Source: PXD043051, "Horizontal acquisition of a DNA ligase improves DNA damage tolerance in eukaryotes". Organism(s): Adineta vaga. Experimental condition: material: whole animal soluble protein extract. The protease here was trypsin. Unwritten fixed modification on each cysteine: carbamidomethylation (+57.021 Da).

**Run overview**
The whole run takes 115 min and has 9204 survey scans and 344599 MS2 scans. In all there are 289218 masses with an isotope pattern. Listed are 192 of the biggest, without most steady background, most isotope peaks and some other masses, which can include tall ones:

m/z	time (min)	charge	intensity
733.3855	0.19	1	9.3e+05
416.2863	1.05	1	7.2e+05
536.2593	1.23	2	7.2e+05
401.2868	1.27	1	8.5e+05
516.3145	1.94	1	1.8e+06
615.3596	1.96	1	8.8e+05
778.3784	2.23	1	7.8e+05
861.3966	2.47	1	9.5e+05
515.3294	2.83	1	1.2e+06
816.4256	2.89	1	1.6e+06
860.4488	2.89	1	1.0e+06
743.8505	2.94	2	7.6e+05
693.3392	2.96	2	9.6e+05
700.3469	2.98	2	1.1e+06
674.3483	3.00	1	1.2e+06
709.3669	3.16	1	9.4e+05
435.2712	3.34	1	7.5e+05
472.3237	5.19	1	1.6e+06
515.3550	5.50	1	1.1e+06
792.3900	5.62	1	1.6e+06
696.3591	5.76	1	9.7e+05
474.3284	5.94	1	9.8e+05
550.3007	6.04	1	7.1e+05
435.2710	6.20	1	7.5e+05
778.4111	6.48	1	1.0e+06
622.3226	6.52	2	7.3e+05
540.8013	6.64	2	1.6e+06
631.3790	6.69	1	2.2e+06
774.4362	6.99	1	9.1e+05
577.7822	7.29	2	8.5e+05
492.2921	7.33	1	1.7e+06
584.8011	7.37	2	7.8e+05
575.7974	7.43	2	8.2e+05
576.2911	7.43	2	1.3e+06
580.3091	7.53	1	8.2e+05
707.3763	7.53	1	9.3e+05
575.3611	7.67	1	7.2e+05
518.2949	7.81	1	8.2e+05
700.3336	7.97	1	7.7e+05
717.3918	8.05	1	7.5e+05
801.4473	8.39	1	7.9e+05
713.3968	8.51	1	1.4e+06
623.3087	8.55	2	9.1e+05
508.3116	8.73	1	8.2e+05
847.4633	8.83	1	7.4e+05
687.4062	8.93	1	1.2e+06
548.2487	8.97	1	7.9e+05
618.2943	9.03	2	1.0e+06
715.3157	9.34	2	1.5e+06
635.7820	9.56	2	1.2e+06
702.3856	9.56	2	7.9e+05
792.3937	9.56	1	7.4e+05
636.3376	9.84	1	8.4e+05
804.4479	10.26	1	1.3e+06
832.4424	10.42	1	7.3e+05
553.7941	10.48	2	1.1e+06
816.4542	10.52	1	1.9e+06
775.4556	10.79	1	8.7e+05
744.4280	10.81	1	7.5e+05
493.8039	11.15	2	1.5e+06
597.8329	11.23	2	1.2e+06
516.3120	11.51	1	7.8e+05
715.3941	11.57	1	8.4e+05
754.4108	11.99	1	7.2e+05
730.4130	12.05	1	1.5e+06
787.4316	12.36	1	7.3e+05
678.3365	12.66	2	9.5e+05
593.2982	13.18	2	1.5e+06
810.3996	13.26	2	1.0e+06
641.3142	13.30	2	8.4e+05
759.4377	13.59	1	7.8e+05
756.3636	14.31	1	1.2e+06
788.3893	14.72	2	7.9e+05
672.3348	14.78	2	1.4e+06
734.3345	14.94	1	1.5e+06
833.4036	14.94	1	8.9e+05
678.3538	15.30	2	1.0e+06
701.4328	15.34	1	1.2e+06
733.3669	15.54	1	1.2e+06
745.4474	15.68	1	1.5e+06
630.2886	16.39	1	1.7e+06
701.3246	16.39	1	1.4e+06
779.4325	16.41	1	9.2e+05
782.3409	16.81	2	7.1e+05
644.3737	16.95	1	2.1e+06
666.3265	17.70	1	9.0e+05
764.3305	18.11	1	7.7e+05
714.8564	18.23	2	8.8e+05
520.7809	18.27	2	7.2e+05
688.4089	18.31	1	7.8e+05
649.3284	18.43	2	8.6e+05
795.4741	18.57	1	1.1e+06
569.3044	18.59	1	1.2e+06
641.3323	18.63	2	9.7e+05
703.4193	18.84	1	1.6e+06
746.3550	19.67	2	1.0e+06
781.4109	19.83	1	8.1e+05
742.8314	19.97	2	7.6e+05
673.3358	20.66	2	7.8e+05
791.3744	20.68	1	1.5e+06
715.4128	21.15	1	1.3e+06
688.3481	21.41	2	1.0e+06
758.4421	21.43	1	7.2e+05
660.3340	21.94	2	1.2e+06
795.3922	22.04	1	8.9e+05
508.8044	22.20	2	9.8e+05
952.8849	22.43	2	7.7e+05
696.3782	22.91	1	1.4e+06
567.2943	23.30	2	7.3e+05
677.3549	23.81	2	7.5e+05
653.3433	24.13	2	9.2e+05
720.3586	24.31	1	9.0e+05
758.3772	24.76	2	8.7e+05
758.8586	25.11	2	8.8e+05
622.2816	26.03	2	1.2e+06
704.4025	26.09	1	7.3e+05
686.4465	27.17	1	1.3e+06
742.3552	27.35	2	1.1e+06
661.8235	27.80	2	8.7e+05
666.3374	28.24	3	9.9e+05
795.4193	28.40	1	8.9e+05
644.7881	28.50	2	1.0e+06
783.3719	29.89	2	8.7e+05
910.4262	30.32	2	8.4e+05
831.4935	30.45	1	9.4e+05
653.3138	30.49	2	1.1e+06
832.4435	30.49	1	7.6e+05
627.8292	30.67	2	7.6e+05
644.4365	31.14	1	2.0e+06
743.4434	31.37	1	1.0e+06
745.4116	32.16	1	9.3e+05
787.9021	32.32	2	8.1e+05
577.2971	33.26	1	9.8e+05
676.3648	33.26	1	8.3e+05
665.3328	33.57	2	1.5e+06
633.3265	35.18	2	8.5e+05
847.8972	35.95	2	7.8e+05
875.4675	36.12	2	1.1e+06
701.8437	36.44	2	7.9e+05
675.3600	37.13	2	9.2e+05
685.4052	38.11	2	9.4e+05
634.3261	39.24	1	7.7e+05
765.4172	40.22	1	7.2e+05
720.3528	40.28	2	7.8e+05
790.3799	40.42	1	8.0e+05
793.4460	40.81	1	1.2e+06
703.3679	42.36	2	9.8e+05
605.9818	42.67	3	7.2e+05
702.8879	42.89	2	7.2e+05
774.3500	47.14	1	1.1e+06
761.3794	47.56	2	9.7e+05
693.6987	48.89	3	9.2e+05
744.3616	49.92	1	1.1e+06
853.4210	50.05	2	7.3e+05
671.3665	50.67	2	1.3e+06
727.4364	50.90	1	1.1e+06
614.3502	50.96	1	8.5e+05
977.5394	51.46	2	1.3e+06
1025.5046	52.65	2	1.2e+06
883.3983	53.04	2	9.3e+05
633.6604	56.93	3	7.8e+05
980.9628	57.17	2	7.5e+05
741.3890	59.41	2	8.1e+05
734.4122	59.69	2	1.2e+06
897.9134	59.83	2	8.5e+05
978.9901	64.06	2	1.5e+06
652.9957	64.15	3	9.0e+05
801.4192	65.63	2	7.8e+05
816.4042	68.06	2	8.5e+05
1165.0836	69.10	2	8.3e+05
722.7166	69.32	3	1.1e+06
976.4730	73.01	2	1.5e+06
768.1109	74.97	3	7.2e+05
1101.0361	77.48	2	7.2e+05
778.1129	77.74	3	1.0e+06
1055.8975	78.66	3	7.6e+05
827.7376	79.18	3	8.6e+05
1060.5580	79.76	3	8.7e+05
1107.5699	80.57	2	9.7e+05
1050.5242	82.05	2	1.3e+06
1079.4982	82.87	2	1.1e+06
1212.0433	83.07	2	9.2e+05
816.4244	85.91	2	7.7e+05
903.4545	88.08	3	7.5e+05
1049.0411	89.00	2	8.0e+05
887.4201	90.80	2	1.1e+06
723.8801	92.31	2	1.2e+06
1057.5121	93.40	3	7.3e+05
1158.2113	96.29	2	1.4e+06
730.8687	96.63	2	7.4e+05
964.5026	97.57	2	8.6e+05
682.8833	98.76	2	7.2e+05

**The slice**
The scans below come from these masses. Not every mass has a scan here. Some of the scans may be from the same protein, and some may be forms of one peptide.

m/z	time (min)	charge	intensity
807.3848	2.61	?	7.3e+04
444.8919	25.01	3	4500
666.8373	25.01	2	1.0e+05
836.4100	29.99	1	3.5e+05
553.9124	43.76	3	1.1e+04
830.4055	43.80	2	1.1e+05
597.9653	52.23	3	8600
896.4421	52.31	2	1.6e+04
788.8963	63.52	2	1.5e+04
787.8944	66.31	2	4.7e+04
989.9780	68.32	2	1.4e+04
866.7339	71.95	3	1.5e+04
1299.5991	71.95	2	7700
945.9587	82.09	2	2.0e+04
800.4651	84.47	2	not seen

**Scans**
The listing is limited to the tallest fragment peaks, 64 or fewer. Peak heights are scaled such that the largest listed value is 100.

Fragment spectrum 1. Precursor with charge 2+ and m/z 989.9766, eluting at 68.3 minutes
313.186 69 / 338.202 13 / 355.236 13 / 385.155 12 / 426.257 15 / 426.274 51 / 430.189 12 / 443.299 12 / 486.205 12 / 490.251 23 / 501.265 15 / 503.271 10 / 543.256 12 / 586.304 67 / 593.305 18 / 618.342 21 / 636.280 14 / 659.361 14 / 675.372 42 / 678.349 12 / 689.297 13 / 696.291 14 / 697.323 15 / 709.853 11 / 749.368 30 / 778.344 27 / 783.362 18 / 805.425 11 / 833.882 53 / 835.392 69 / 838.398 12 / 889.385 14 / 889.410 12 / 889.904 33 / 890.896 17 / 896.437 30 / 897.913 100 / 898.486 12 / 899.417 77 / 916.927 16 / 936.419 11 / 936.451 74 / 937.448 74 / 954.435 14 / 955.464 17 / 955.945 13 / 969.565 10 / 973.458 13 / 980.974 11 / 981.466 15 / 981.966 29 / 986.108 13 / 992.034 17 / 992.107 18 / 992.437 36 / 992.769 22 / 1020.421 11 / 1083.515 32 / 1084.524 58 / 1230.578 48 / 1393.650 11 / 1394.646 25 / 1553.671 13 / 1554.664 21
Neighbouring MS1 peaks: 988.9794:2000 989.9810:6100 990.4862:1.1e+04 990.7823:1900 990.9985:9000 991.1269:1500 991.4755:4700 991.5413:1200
Putative IDs:
1) ALQLCYFFTCGKDEVK, confident
From: a variant or close relative of Obg-like ATPase 1 (IZO911_LOCUS39594, A0A818WF81, Adineta steineri)
Fragment annotation: b3 313.186, int. LQL 355.236, b4 426.274, y4 490.251, b5 586.304, y5 618.342, y6 675.372, y11++ 697.323, b6 749.368, y13++ 833.882, y7 835.392, y14-NH3++ 889.410, b7 896.437, y14++ 897.913, b15++ 916.927, y8 936.451, y8 isotope 937.448, parent-H2O++ 980.974, parent-NH3++ 981.466, parent-NH3++ isotope 981.966, y9 1083.515, y10 1230.578, y11 1393.650, y12 1553.671, y12 isotope 1554.664

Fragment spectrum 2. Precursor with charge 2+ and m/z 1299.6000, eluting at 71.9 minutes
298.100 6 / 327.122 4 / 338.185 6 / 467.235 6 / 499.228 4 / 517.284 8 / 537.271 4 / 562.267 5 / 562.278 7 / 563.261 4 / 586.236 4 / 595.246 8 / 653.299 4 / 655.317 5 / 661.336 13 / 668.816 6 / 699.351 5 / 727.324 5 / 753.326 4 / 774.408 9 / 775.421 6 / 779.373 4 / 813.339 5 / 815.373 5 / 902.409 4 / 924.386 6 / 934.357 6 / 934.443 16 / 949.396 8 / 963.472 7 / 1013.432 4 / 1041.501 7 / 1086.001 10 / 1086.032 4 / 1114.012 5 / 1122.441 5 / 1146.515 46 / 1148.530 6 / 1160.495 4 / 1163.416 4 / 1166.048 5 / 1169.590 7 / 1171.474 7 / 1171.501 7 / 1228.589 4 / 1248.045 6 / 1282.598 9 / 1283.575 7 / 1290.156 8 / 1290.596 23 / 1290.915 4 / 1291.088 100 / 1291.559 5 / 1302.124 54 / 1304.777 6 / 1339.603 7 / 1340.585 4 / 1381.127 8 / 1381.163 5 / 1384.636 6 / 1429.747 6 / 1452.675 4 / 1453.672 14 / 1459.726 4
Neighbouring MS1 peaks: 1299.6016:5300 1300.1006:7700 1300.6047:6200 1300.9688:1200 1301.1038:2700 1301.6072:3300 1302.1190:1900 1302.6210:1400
Putative IDs:
1) QWIDEHDSGATVIPFSANYEYR, fairly confident
From: a variant or close relative of Obg-like ATPase 1 (IZO911_LOCUS39594, A0A818WF81, Adineta steineri)
Fragment annotation: y2 338.185, y3 467.235, y6 815.373, y7 902.409, b7 924.386, y19++ 1086.001, b10-NH3 1122.441, y9 1146.515, parent-H2O++ 1290.596, parent-NH3++ 1291.088, b12 1339.603, b13 1452.675, y12 1459.726

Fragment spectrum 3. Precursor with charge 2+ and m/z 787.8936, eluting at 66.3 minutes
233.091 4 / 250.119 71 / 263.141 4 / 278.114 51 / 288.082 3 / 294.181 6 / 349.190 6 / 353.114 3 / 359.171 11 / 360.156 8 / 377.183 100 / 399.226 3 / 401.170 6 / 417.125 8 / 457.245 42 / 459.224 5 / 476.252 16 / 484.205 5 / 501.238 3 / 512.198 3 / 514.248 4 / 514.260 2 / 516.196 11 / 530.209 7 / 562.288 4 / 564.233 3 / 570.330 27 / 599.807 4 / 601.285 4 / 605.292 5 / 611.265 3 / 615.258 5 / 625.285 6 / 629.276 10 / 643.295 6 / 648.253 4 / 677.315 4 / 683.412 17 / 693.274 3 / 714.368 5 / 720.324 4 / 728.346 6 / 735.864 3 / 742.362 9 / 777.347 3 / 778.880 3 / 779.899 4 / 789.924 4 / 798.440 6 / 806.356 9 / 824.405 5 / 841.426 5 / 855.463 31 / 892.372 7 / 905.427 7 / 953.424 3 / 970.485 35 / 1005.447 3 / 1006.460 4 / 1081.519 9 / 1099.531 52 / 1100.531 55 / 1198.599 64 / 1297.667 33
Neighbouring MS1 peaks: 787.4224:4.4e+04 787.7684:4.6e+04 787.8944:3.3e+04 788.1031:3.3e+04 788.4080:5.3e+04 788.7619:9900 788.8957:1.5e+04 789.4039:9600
Putative IDs:
1) NYVVEDGDIIYFK, confident
From: a variant or close relative of Obg-like ATPase 1 (IZO911_LOCUS39594, A0A818WF81, Adineta steineri)
Fragment annotation: a2 250.119, int. YV 263.141, b2 278.114, int. DGD 288.082, y2 294.181, a3 349.190, b3-H2O 359.171, b3-NH3 360.156, b3 377.183, int. GDII 399.226, int. VEDG 401.170, int. EDGD 417.125, y3 457.245, b4-NH3 459.224, b4 476.252, y4 570.330, y10++ 599.807, b5 605.292, y5 683.412, b6 720.324, b7 777.347, parent-H2O++ 778.880, y6 798.440, y7 855.463, b8 892.372, y8 970.485, b9 1005.447, y9-H2O 1081.519, y9 1099.531, b10-H2O 1100.531, y10 1198.599, y11 1297.667

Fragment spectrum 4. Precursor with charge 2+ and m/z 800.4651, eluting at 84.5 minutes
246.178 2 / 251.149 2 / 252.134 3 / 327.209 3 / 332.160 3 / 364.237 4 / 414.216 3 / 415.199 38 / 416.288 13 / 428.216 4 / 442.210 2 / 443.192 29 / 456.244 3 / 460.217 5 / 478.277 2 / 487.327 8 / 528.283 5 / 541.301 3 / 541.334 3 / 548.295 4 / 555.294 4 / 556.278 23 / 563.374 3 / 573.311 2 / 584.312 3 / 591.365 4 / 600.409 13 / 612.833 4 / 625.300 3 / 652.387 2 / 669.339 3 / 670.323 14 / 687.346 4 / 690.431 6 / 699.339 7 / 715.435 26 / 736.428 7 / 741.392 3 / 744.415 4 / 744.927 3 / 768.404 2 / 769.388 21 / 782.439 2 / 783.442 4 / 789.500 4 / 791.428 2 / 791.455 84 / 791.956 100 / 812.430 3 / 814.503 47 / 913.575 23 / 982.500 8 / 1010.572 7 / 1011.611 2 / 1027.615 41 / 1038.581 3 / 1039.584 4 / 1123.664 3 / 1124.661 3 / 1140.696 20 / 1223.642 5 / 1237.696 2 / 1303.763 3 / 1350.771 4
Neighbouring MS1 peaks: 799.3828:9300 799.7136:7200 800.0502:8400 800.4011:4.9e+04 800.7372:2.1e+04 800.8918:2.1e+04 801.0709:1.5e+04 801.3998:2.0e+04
Putative IDs:
1) QPAYLNVVDIAGLVK, confident
From: a variant or close relative of Obg-like ATPase 1 (IZO911_LOCUS39594, A0A818WF81, Adineta steineri)
Fragment annotation: y2 246.178, int. PAY 332.160, y4 416.288, int. NVVD 428.216, b4-H2O 442.210, b4-NH3 443.192, b4 460.217, y5 487.327, b5-H2O 555.294, b5-NH3 556.278, b5 573.311, y6 600.409, y12++ 652.387, b6-H2O 669.339, b6-NH3 670.323, b6 687.346, y7 715.435, y14++ 736.428, b7-H2O 768.404, b7-NH3 769.388, parent-H2O++ 791.455, parent-NH3++ 791.956, y8 814.503, y9 913.575, b9-H2O 982.500, y10 1027.615, y11-NH3 1123.664, y11-NH3 isotope 1124.661, y11 1140.696, b12-H2O 1223.642, y12 1303.763

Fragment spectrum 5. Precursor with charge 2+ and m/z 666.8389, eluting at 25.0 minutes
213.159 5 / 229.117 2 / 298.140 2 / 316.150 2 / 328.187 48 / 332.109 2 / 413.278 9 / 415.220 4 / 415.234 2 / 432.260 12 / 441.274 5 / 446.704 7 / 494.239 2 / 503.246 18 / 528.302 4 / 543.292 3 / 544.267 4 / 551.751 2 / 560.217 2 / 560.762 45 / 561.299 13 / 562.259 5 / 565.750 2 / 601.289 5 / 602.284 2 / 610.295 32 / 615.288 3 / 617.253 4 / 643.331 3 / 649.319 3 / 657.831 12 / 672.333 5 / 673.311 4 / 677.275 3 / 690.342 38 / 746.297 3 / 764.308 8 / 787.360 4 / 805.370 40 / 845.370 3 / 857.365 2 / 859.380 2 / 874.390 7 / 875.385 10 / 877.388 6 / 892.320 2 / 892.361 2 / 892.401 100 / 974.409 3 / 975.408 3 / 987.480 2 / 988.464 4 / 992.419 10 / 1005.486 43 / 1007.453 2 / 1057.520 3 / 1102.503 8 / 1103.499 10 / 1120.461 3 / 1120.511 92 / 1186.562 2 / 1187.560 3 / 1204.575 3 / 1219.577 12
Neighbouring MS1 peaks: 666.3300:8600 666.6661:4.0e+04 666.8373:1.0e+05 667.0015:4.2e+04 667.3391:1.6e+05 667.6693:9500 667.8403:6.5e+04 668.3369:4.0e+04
Putative IDs:
1) LVDLSDEEREK, confident
From: a variant or close relative of Obg-like ATPase 1 (IZO911_LOCUS39594, A0A818WF81, Adineta steineri)
Fragment annotation: b2 213.159, int. DL 229.117, int. DLS-H2O 298.140, int. DLS 316.150, b3 328.187, int. SDE 332.109, a4 413.278, int. VDLS 415.220, y3-NH3 415.234, y3 432.260, b4 441.274, y7++ 446.704, y8-H2O++ 494.239, y8++ 503.246, b5 528.302, y4-H2O 543.292, y4-NH3 544.267, y9-H2O++ 551.751, y9++ 560.762, y4 561.299, y10-H2O++ 601.289, y10++ 610.295, b6 643.331, parent-H2O++ 657.831, y5-H2O 672.333, y5-NH3 673.311, y5 690.342, y6-H2O 787.360, y6 805.370, y7-H2O 874.390, y7-NH3 875.385, y7 892.401, y8-H2O 987.480, y8-NH3 988.464, y8 1005.486, b9 1057.520, y9-H2O 1102.503, y9-NH3 1103.499, y9 1120.511, b10 1186.562, b10 isotope 1187.560, y10 1219.577

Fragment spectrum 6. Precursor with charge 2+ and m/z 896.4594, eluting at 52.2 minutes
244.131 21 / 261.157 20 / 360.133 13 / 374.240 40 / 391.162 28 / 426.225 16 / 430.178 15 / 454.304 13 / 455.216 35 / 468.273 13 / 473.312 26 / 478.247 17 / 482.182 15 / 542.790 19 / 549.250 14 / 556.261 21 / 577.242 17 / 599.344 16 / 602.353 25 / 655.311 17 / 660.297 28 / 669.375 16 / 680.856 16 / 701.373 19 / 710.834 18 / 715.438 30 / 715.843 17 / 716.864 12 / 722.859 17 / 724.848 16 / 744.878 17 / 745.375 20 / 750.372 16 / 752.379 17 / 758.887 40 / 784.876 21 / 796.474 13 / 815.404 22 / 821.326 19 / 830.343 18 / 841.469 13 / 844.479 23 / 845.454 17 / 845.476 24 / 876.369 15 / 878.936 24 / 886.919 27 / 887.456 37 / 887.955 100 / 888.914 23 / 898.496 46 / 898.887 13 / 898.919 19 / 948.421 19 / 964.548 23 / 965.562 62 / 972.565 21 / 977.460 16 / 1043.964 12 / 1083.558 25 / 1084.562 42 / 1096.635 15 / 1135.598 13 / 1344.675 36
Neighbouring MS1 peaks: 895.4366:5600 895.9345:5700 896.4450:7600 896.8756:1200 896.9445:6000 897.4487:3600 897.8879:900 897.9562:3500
Putative IDs: not identified

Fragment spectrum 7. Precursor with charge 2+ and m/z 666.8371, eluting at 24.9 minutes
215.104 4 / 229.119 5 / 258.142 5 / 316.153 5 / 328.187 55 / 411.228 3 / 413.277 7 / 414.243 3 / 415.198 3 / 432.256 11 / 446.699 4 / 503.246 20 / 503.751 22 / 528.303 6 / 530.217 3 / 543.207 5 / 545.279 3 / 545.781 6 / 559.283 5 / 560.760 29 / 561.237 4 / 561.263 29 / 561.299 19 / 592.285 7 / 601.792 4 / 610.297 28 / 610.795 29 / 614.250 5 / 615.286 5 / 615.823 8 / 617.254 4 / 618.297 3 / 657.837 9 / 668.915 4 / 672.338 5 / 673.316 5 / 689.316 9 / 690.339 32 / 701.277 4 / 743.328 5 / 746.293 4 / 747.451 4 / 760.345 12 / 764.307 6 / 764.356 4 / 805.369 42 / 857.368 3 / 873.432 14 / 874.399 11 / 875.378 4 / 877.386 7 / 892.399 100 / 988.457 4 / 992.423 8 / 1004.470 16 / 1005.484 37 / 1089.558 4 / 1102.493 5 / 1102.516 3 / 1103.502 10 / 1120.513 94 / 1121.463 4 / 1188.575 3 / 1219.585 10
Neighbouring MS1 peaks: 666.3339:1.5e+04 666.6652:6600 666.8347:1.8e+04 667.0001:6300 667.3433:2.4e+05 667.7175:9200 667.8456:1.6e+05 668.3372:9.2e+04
Same precursor as scan 5 and at about the same time. Shared peaks include scan 5's y6, y7, y8, y8++, y9, y9++, y10 and y10++.
Putative IDs:
1) LVDLSDEEREK, confident
From: a variant or close relative of Obg-like ATPase 1 (IZO911_LOCUS39594, A0A818WF81, Adineta steineri)
Fragment annotation: int. VD 215.104, int. DL 229.119, y2-H2O 258.142, b3 328.187, y3-H2O 414.243, y3 432.256, y8++ 503.246, y8++ isotope 503.751, b5 528.303, int. DEER 530.217, y9++ 560.760, y9++ isotope 561.263, y4 561.299, y10++ 610.297, y10++ isotope 610.795, parent-H2O++ 657.837, y5-H2O 672.338, y5-NH3 673.316, y5 690.339, y6 805.369, y7-H2O 874.399, y7-NH3 875.378, y7 892.399, y8-NH3 988.457, y8 1005.484, y9-H2O 1102.493, y9 1120.513, y10 1219.585

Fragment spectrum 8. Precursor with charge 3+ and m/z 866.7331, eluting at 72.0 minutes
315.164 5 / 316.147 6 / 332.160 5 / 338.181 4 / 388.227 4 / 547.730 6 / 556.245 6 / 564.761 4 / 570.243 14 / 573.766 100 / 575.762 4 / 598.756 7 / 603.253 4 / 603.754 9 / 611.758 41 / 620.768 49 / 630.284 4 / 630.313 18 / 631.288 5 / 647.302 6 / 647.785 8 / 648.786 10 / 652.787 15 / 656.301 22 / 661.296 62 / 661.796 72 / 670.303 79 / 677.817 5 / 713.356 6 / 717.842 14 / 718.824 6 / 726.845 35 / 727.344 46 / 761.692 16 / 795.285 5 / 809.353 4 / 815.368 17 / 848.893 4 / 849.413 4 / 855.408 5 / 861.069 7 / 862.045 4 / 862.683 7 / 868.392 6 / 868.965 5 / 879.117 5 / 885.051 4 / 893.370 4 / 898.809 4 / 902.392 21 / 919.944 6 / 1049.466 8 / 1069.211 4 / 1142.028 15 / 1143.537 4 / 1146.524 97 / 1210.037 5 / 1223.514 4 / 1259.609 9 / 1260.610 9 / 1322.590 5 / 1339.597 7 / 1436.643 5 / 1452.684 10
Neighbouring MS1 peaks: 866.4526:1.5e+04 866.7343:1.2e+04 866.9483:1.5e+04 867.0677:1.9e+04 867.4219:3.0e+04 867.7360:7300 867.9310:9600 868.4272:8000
Same neutral mass as scan 2, in a different charge state and at about the same time. Shared peaks include scan 2's b12, b13, y2, y6, y7 and y9.
Putative IDs:
1) QWIDEHDSGATVIPFSANYEYR, fairly confident
From: a variant or close relative of Obg-like ATPase 1 (IZO911_LOCUS39594, A0A818WF81, Adineta steineri)
Fragment annotation: int. PFS 332.160, y2 338.181, y9-H2O++ 564.761, b10++ 570.243, y9++ 573.766, b11-H2O++ 611.758, b11++ 620.768, y4 630.284, y10++ 630.313, b12-H2O++ 661.296, b12-NH3++ 661.796, b12++ 670.303, b13-H2O++ 717.842, b13++ 726.845, b13++ isotope 727.344, b6 809.353, y6 815.368, b15++ 848.893, parent-NH3+++ 861.069, y7 902.392, y8 1049.466, y9 1146.524, b11-NH3 1223.514, y10 1259.609, y10 isotope 1260.610, b12-NH3 1322.590, b12 1339.597, b13 1452.684

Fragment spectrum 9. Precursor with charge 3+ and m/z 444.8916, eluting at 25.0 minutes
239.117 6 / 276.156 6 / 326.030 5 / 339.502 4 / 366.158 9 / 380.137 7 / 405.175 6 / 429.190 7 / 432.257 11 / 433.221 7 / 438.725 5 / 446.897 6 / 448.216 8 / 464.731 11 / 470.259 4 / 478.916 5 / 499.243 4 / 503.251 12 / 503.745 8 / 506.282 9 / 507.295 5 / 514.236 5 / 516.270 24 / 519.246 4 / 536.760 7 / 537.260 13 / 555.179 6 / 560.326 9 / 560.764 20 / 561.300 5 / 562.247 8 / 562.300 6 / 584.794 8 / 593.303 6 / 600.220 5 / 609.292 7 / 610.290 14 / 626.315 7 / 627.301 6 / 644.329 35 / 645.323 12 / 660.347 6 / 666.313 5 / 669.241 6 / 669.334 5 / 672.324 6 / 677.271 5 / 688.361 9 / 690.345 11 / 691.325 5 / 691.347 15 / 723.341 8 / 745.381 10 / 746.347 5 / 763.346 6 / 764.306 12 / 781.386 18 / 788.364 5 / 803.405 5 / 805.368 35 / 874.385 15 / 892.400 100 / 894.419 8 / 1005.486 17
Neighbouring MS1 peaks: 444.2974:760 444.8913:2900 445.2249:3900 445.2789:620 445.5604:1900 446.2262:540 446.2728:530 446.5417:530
The same neutral mass as scan 7, at another charge and at about the same time. Shared peaks include scan 7's y4, y5, y6, y7, y8, y8++, y9++ and y10++.
Putative IDs:
1) LVDLSDEEREK, confident
From: a variant or close relative of Obg-like ATPase 1 (IZO911_LOCUS39594, A0A818WF81, Adineta steineri)
Fragment annotation: y2 276.156, y3 432.257, y8++ 503.251, y9++ 560.764, y4 561.300, y10++ 610.290, y5-H2O 672.324, y5 690.345, y6 805.368, y7-H2O 874.385, y7 892.400, y8 1005.486

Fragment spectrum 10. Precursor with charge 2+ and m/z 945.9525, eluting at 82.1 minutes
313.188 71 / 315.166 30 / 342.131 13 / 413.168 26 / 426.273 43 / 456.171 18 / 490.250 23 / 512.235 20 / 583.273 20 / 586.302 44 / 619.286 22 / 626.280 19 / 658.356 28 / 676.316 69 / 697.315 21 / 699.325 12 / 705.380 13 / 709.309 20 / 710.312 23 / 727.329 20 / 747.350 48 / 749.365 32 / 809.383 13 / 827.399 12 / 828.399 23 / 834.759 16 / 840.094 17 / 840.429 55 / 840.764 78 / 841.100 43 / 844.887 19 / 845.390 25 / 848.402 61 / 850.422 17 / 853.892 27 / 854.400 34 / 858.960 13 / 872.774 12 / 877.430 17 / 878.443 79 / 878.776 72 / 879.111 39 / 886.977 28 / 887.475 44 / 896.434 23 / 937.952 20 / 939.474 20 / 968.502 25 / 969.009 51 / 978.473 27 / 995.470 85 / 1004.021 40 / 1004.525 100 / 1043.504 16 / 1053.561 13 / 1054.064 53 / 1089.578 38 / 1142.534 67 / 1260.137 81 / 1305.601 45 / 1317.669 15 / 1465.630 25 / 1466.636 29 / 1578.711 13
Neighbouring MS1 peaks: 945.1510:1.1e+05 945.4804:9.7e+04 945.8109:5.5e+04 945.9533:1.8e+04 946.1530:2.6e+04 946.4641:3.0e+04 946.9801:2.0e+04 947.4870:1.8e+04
Putative IDs:
1) ALQLCYFFTAGEDEVK, confident
From: a variant or close relative of Obg-like ATPase 1 (IZO911_LOCUS39594, A0A818WF81, Adineta steineri)
Fragment annotation: b3 313.188, b4 426.273, y4 490.250, b5 586.302, y6 676.316, y7 747.350, b6 749.365, y14-H2O++ 844.887, y14-H2O++ isotope 845.390, y8 848.402, y14++ 853.892, y14++ isotope 854.400, b7 896.434, y9 995.470, b8 1043.504, y10 1142.534, y11 1305.601, y12 1465.630, y12 isotope 1466.636, y13 1578.711

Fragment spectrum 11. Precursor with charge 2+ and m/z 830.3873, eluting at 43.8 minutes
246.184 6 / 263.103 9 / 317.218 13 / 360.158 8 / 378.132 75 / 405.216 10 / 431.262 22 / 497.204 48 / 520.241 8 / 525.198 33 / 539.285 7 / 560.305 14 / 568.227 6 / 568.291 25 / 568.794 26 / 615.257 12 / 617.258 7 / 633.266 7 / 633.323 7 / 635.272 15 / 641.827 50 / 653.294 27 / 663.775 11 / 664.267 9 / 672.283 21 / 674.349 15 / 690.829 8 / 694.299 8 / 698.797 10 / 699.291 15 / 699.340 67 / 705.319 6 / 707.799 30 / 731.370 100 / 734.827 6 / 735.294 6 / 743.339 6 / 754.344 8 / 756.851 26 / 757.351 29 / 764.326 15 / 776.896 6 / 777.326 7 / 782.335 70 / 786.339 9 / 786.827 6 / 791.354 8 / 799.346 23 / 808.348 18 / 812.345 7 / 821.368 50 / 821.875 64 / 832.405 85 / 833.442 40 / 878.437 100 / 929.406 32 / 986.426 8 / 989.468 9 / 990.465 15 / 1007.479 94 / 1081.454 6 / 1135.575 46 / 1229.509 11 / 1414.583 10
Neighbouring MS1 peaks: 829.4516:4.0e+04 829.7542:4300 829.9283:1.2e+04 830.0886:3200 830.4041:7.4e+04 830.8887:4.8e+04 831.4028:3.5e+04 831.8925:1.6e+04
Putative IDs:
1) FDDFKQ(deam)FGNENAVK, confident
From: a variant or close relative of Obg-like ATPase 1 (IZO911_LOCUS39594, A0A818WF81, Adineta steineri)
Fragment annotation: y2 246.184, b2 263.103, y3 317.218, b3 378.132, int. FKQ(deam) 405.216, y4 431.262, a4 497.204, int. DFKQ(deam) 520.241, b4 525.198, y5 560.305, y10++ 568.291, y10++ isotope 568.794, b10++ 615.257, y11++ 641.827, b5 653.294, b11-NH3++ 663.775, b11++ 672.283, y6 674.349, y12-NH3++ 690.829, b12-H2O++ 698.797, b12-NH3++ 699.291, y12++ 699.340, b12++ 707.799, y7 731.370, a6 754.344, y13++ 756.851, y13++ isotope 757.351, b6-H2O 764.326, b6 782.335, parent-NH3++ 821.875, y8 878.437, b7 929.406, b8 986.426, y9-H2O 989.468, y9 1007.479, y10 1135.575, b10 1229.509, b12 1414.583

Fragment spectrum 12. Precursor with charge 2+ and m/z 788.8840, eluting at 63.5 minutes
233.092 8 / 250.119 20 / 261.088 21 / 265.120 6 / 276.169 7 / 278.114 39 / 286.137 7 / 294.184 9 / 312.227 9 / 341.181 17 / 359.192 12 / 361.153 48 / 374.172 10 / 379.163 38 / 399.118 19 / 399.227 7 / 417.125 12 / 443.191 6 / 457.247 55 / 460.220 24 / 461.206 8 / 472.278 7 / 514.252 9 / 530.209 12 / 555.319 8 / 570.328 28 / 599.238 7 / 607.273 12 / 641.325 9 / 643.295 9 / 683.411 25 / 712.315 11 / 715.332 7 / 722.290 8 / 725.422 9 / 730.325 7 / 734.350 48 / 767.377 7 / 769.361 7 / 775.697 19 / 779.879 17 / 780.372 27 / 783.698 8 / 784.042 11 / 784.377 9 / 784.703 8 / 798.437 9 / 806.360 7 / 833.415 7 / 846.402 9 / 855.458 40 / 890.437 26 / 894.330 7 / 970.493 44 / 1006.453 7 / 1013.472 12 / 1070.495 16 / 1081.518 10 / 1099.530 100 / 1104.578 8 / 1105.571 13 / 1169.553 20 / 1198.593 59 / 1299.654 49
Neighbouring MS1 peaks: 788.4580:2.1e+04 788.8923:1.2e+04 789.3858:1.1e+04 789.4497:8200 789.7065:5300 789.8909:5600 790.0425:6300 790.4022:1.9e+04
Putative IDs:
1) NYTVEDGDIIYFK, confident
From: a variant or close relative of Obg-like ATPase 1 (IZO911_LOCUS39594, A0A818WF81, Adineta steineri)
Fragment annotation: a2 250.119, b2-NH3 261.088, int. YT 265.120, y2-H2O 276.169, b2 278.114, int. GDI 286.137, y2 294.184, b3-H2O 361.153, b3 379.163, int. EDGD 417.125, y3 457.247, b4-H2O 460.220, b4-NH3 461.206, y4 570.328, b5 607.273, y11-H2O++ 641.325, y5 683.411, b6 722.290, parent-H2O++ 779.879, parent-NH3++ 780.372, y6 798.437, y7 855.458, b8 894.330, y8 970.493, y9-H2O 1081.518, y9 1099.530, y10 1198.593, y11 1299.654

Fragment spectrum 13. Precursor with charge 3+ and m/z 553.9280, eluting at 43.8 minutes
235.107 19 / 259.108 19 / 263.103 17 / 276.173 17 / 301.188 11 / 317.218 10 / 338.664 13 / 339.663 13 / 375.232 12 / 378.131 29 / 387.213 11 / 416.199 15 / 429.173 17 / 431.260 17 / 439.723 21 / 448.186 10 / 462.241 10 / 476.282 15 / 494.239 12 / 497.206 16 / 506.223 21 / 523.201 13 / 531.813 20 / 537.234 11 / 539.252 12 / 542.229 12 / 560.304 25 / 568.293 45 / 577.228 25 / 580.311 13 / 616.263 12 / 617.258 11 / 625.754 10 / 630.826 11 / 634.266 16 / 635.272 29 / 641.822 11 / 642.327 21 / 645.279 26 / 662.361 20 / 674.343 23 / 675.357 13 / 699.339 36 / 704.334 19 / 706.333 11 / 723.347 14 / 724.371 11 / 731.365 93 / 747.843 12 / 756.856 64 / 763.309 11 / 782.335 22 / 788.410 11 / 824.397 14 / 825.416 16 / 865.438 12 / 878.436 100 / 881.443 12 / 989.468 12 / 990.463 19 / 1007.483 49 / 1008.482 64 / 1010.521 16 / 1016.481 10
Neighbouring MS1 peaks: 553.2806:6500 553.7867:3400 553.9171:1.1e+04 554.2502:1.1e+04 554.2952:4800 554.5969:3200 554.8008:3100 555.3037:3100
Same neutral mass as scan 11, in a different charge state and at about the same time. Shared peaks include that scan's y6, y7, y8, y9, y10++, y11++, y12++ and y13++.
Putative IDs:
1) FDDFKQ(deam)FGNENAVK, confident
From: a variant or close relative of Obg-like ATPase 1 (IZO911_LOCUS39594, A0A818WF81, Adineta steineri)
Fragment annotation: a2 235.107, b2 263.103, int. FK 276.173, y3 317.218, b3 378.131, int. NENA 429.173, y4 431.260, y8++ 439.723, int. Q(deam)FGN 448.186, int. DDFK 506.223, b9-NH3++ 542.229, y5 560.304, y10++ 568.293, b5-H2O 635.272, y11++ 641.822, y6 674.343, y12++ 699.339, y7 731.365, y13-H2O++ 747.843, y13++ 756.856, b6 782.335, y8 878.436, y9-H2O 989.468, y9-NH3 990.463, y9 1007.483

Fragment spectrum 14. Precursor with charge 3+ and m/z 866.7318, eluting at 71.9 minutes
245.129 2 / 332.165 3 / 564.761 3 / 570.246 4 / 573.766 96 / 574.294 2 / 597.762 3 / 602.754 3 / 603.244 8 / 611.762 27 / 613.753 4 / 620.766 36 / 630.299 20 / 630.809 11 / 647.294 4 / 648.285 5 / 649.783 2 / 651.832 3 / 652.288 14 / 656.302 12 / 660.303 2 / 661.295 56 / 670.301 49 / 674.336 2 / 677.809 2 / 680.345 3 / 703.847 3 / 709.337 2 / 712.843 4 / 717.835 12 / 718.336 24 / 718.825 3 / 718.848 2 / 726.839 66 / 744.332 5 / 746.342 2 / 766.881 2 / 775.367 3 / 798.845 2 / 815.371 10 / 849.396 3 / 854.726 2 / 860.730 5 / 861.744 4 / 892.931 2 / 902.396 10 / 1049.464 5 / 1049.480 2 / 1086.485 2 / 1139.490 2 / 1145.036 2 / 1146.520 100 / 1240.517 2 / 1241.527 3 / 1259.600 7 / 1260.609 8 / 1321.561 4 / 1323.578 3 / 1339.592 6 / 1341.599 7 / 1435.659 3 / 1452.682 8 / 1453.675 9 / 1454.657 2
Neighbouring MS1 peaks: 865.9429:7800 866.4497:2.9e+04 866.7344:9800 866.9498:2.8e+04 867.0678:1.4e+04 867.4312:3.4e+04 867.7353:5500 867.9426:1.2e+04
The same precursor as scan 8 and at about the same time. Recurring here: that scan's b13++, y4, y6, y7, y8, y9, y9++ and y10.
Putative IDs:
1) QWIDEHDSGATVIPFSANYEYR, fairly confident
From: a variant or close relative of Obg-like ATPase 1 (IZO911_LOCUS39594, A0A818WF81, Adineta steineri)
Fragment annotation: int. PF 245.129, y9-H2O++ 564.761, b10++ 570.246, y9++ 573.766, b11-H2O++ 611.762, b11++ 620.766, y4 630.299, b12-H2O++ 661.295, b12++ 670.301, b13-H2O++ 717.835, b13-NH3++ 718.336, b13++ 726.839, y5 744.332, b14++ 775.367, y6 815.371, parent-H2O+++ 860.730, y7 902.396, y8 1049.464, b10 1139.490, y9 1146.520, b11 1240.517, b11 isotope 1241.527, y10 1259.600, y10 isotope 1260.609, b12-H2O 1321.561, b12 1339.592, b13-NH3 1435.659, b13 1452.682, b13 isotope 1453.675

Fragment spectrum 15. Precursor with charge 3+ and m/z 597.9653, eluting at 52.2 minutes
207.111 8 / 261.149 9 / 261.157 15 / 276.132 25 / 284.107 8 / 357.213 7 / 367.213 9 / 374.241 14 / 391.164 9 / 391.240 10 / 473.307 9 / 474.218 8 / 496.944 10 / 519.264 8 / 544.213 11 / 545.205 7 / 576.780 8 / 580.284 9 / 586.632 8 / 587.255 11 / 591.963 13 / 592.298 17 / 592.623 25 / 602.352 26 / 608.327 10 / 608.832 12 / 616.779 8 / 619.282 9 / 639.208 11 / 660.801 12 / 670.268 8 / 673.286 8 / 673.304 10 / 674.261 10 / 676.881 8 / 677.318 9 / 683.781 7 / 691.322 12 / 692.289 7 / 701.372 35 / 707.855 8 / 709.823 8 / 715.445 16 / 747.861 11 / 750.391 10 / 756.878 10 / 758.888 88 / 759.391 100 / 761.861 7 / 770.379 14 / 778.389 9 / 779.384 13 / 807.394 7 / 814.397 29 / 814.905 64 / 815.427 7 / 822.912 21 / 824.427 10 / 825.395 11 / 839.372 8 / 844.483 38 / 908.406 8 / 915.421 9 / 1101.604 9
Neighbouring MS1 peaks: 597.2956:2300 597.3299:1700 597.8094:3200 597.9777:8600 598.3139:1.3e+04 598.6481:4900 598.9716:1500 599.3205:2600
Putative IDs: no confident match

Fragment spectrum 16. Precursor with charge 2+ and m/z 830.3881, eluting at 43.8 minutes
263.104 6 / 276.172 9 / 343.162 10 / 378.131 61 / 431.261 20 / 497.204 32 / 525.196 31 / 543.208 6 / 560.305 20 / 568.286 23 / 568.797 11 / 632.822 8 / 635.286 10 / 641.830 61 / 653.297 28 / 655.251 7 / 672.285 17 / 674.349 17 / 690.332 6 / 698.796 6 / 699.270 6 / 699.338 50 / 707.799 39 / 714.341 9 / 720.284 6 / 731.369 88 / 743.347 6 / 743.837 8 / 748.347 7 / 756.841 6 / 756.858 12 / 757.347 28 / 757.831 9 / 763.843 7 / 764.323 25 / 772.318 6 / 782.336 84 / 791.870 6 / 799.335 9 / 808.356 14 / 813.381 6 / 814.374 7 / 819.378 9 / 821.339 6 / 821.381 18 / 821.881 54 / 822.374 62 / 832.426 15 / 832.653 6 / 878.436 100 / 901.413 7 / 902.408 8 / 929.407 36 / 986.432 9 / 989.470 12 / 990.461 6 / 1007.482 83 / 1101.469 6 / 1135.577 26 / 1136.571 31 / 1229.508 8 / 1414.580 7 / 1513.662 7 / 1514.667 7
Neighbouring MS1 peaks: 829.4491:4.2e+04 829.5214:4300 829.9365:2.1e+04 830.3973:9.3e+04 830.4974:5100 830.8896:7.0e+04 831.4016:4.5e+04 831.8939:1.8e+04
Same neutral mass as scan 13, in a different charge state and at about the same time. The peaks in common include that scan's y6, y7, y8, y9, y10++, y11++, y12++ and y13++.
Putative IDs:
1) FDDFKQ(deam)FGNENAVK, confident
From: a variant or close relative of Obg-like ATPase 1 (IZO911_LOCUS39594, A0A818WF81, Adineta steineri)
Fragment annotation: b2 263.104, int. FK 276.172, b3 378.131, y4 431.261, a4 497.204, b4 525.196, y5 560.305, y10++ 568.286, y11-H2O++ 632.822, b5-H2O 635.286, y11++ 641.830, b5 653.297, b11++ 672.285, y6 674.349, y12-H2O++ 690.332, b12-H2O++ 698.796, y12++ 699.338, b12++ 707.799, y7-NH3 714.341, y7 731.369, y13-NH3++ 748.347, y13++ 756.858, b13++ 757.347, b6-H2O 764.323, b6 782.336, parent-H2O++ 821.381, parent-NH3++ 821.881, y8 878.436, a7 901.413, b7 929.407, b8 986.432, y9-H2O 989.470, y9-NH3 990.461, y9 1007.482, y10 1135.577, y10 isotope 1136.571, b10 1229.508, b12 1414.580, b13 1513.662, b13 isotope 1514.667

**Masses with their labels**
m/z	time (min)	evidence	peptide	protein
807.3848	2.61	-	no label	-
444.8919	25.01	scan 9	LVDLSDEEREK	a variant or close relative of Obg-like ATPase 1 (A0A818WF81)
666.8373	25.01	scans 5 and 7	LVDLSDEEREK	a variant or close relative of Obg-like ATPase 1 (A0A818WF81)
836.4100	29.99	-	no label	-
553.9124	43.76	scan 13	FDDFKQ(deam)FGNENAVK	a variant or close relative of Obg-like ATPase 1 (A0A818WF81)
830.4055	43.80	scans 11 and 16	FDDFKQ(deam)FGNENAVK	a variant or close relative of Obg-like ATPase 1 (A0A818WF81)
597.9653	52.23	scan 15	no label	-
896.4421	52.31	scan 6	no label	-
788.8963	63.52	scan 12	NYTVEDGDIIYFK	a variant or close relative of Obg-like ATPase 1 (A0A818WF81)
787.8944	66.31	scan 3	NYVVEDGDIIYFK	a variant or close relative of Obg-like ATPase 1 (A0A818WF81)
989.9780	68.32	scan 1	ALQLCYFFTCGKDEVK	a variant or close relative of Obg-like ATPase 1 (A0A818WF81)
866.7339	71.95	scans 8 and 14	QWIDEHDSGATVIPFSANYEYR	a variant or close relative of Obg-like ATPase 1 (A0A818WF81)
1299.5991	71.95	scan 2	QWIDEHDSGATVIPFSANYEYR	a variant or close relative of Obg-like ATPase 1 (A0A818WF81)
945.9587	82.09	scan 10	ALQLCYFFTAGEDEVK	a variant or close relative of Obg-like ATPase 1 (A0A818WF81)
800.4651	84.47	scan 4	QPAYLNVVDIAGLVK	a variant or close relative of Obg-like ATPase 1 (A0A818WF81)

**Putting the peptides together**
- Scans 1, 2, 3, 4, 5, 7, 8, 9, 10, 11, 12, 13, 14 and 16: 8 peptides of Obg-like ATPase 1 (IZO911_LOCUS39594, A0A818WF81, Adineta steineri) or of its close relatives.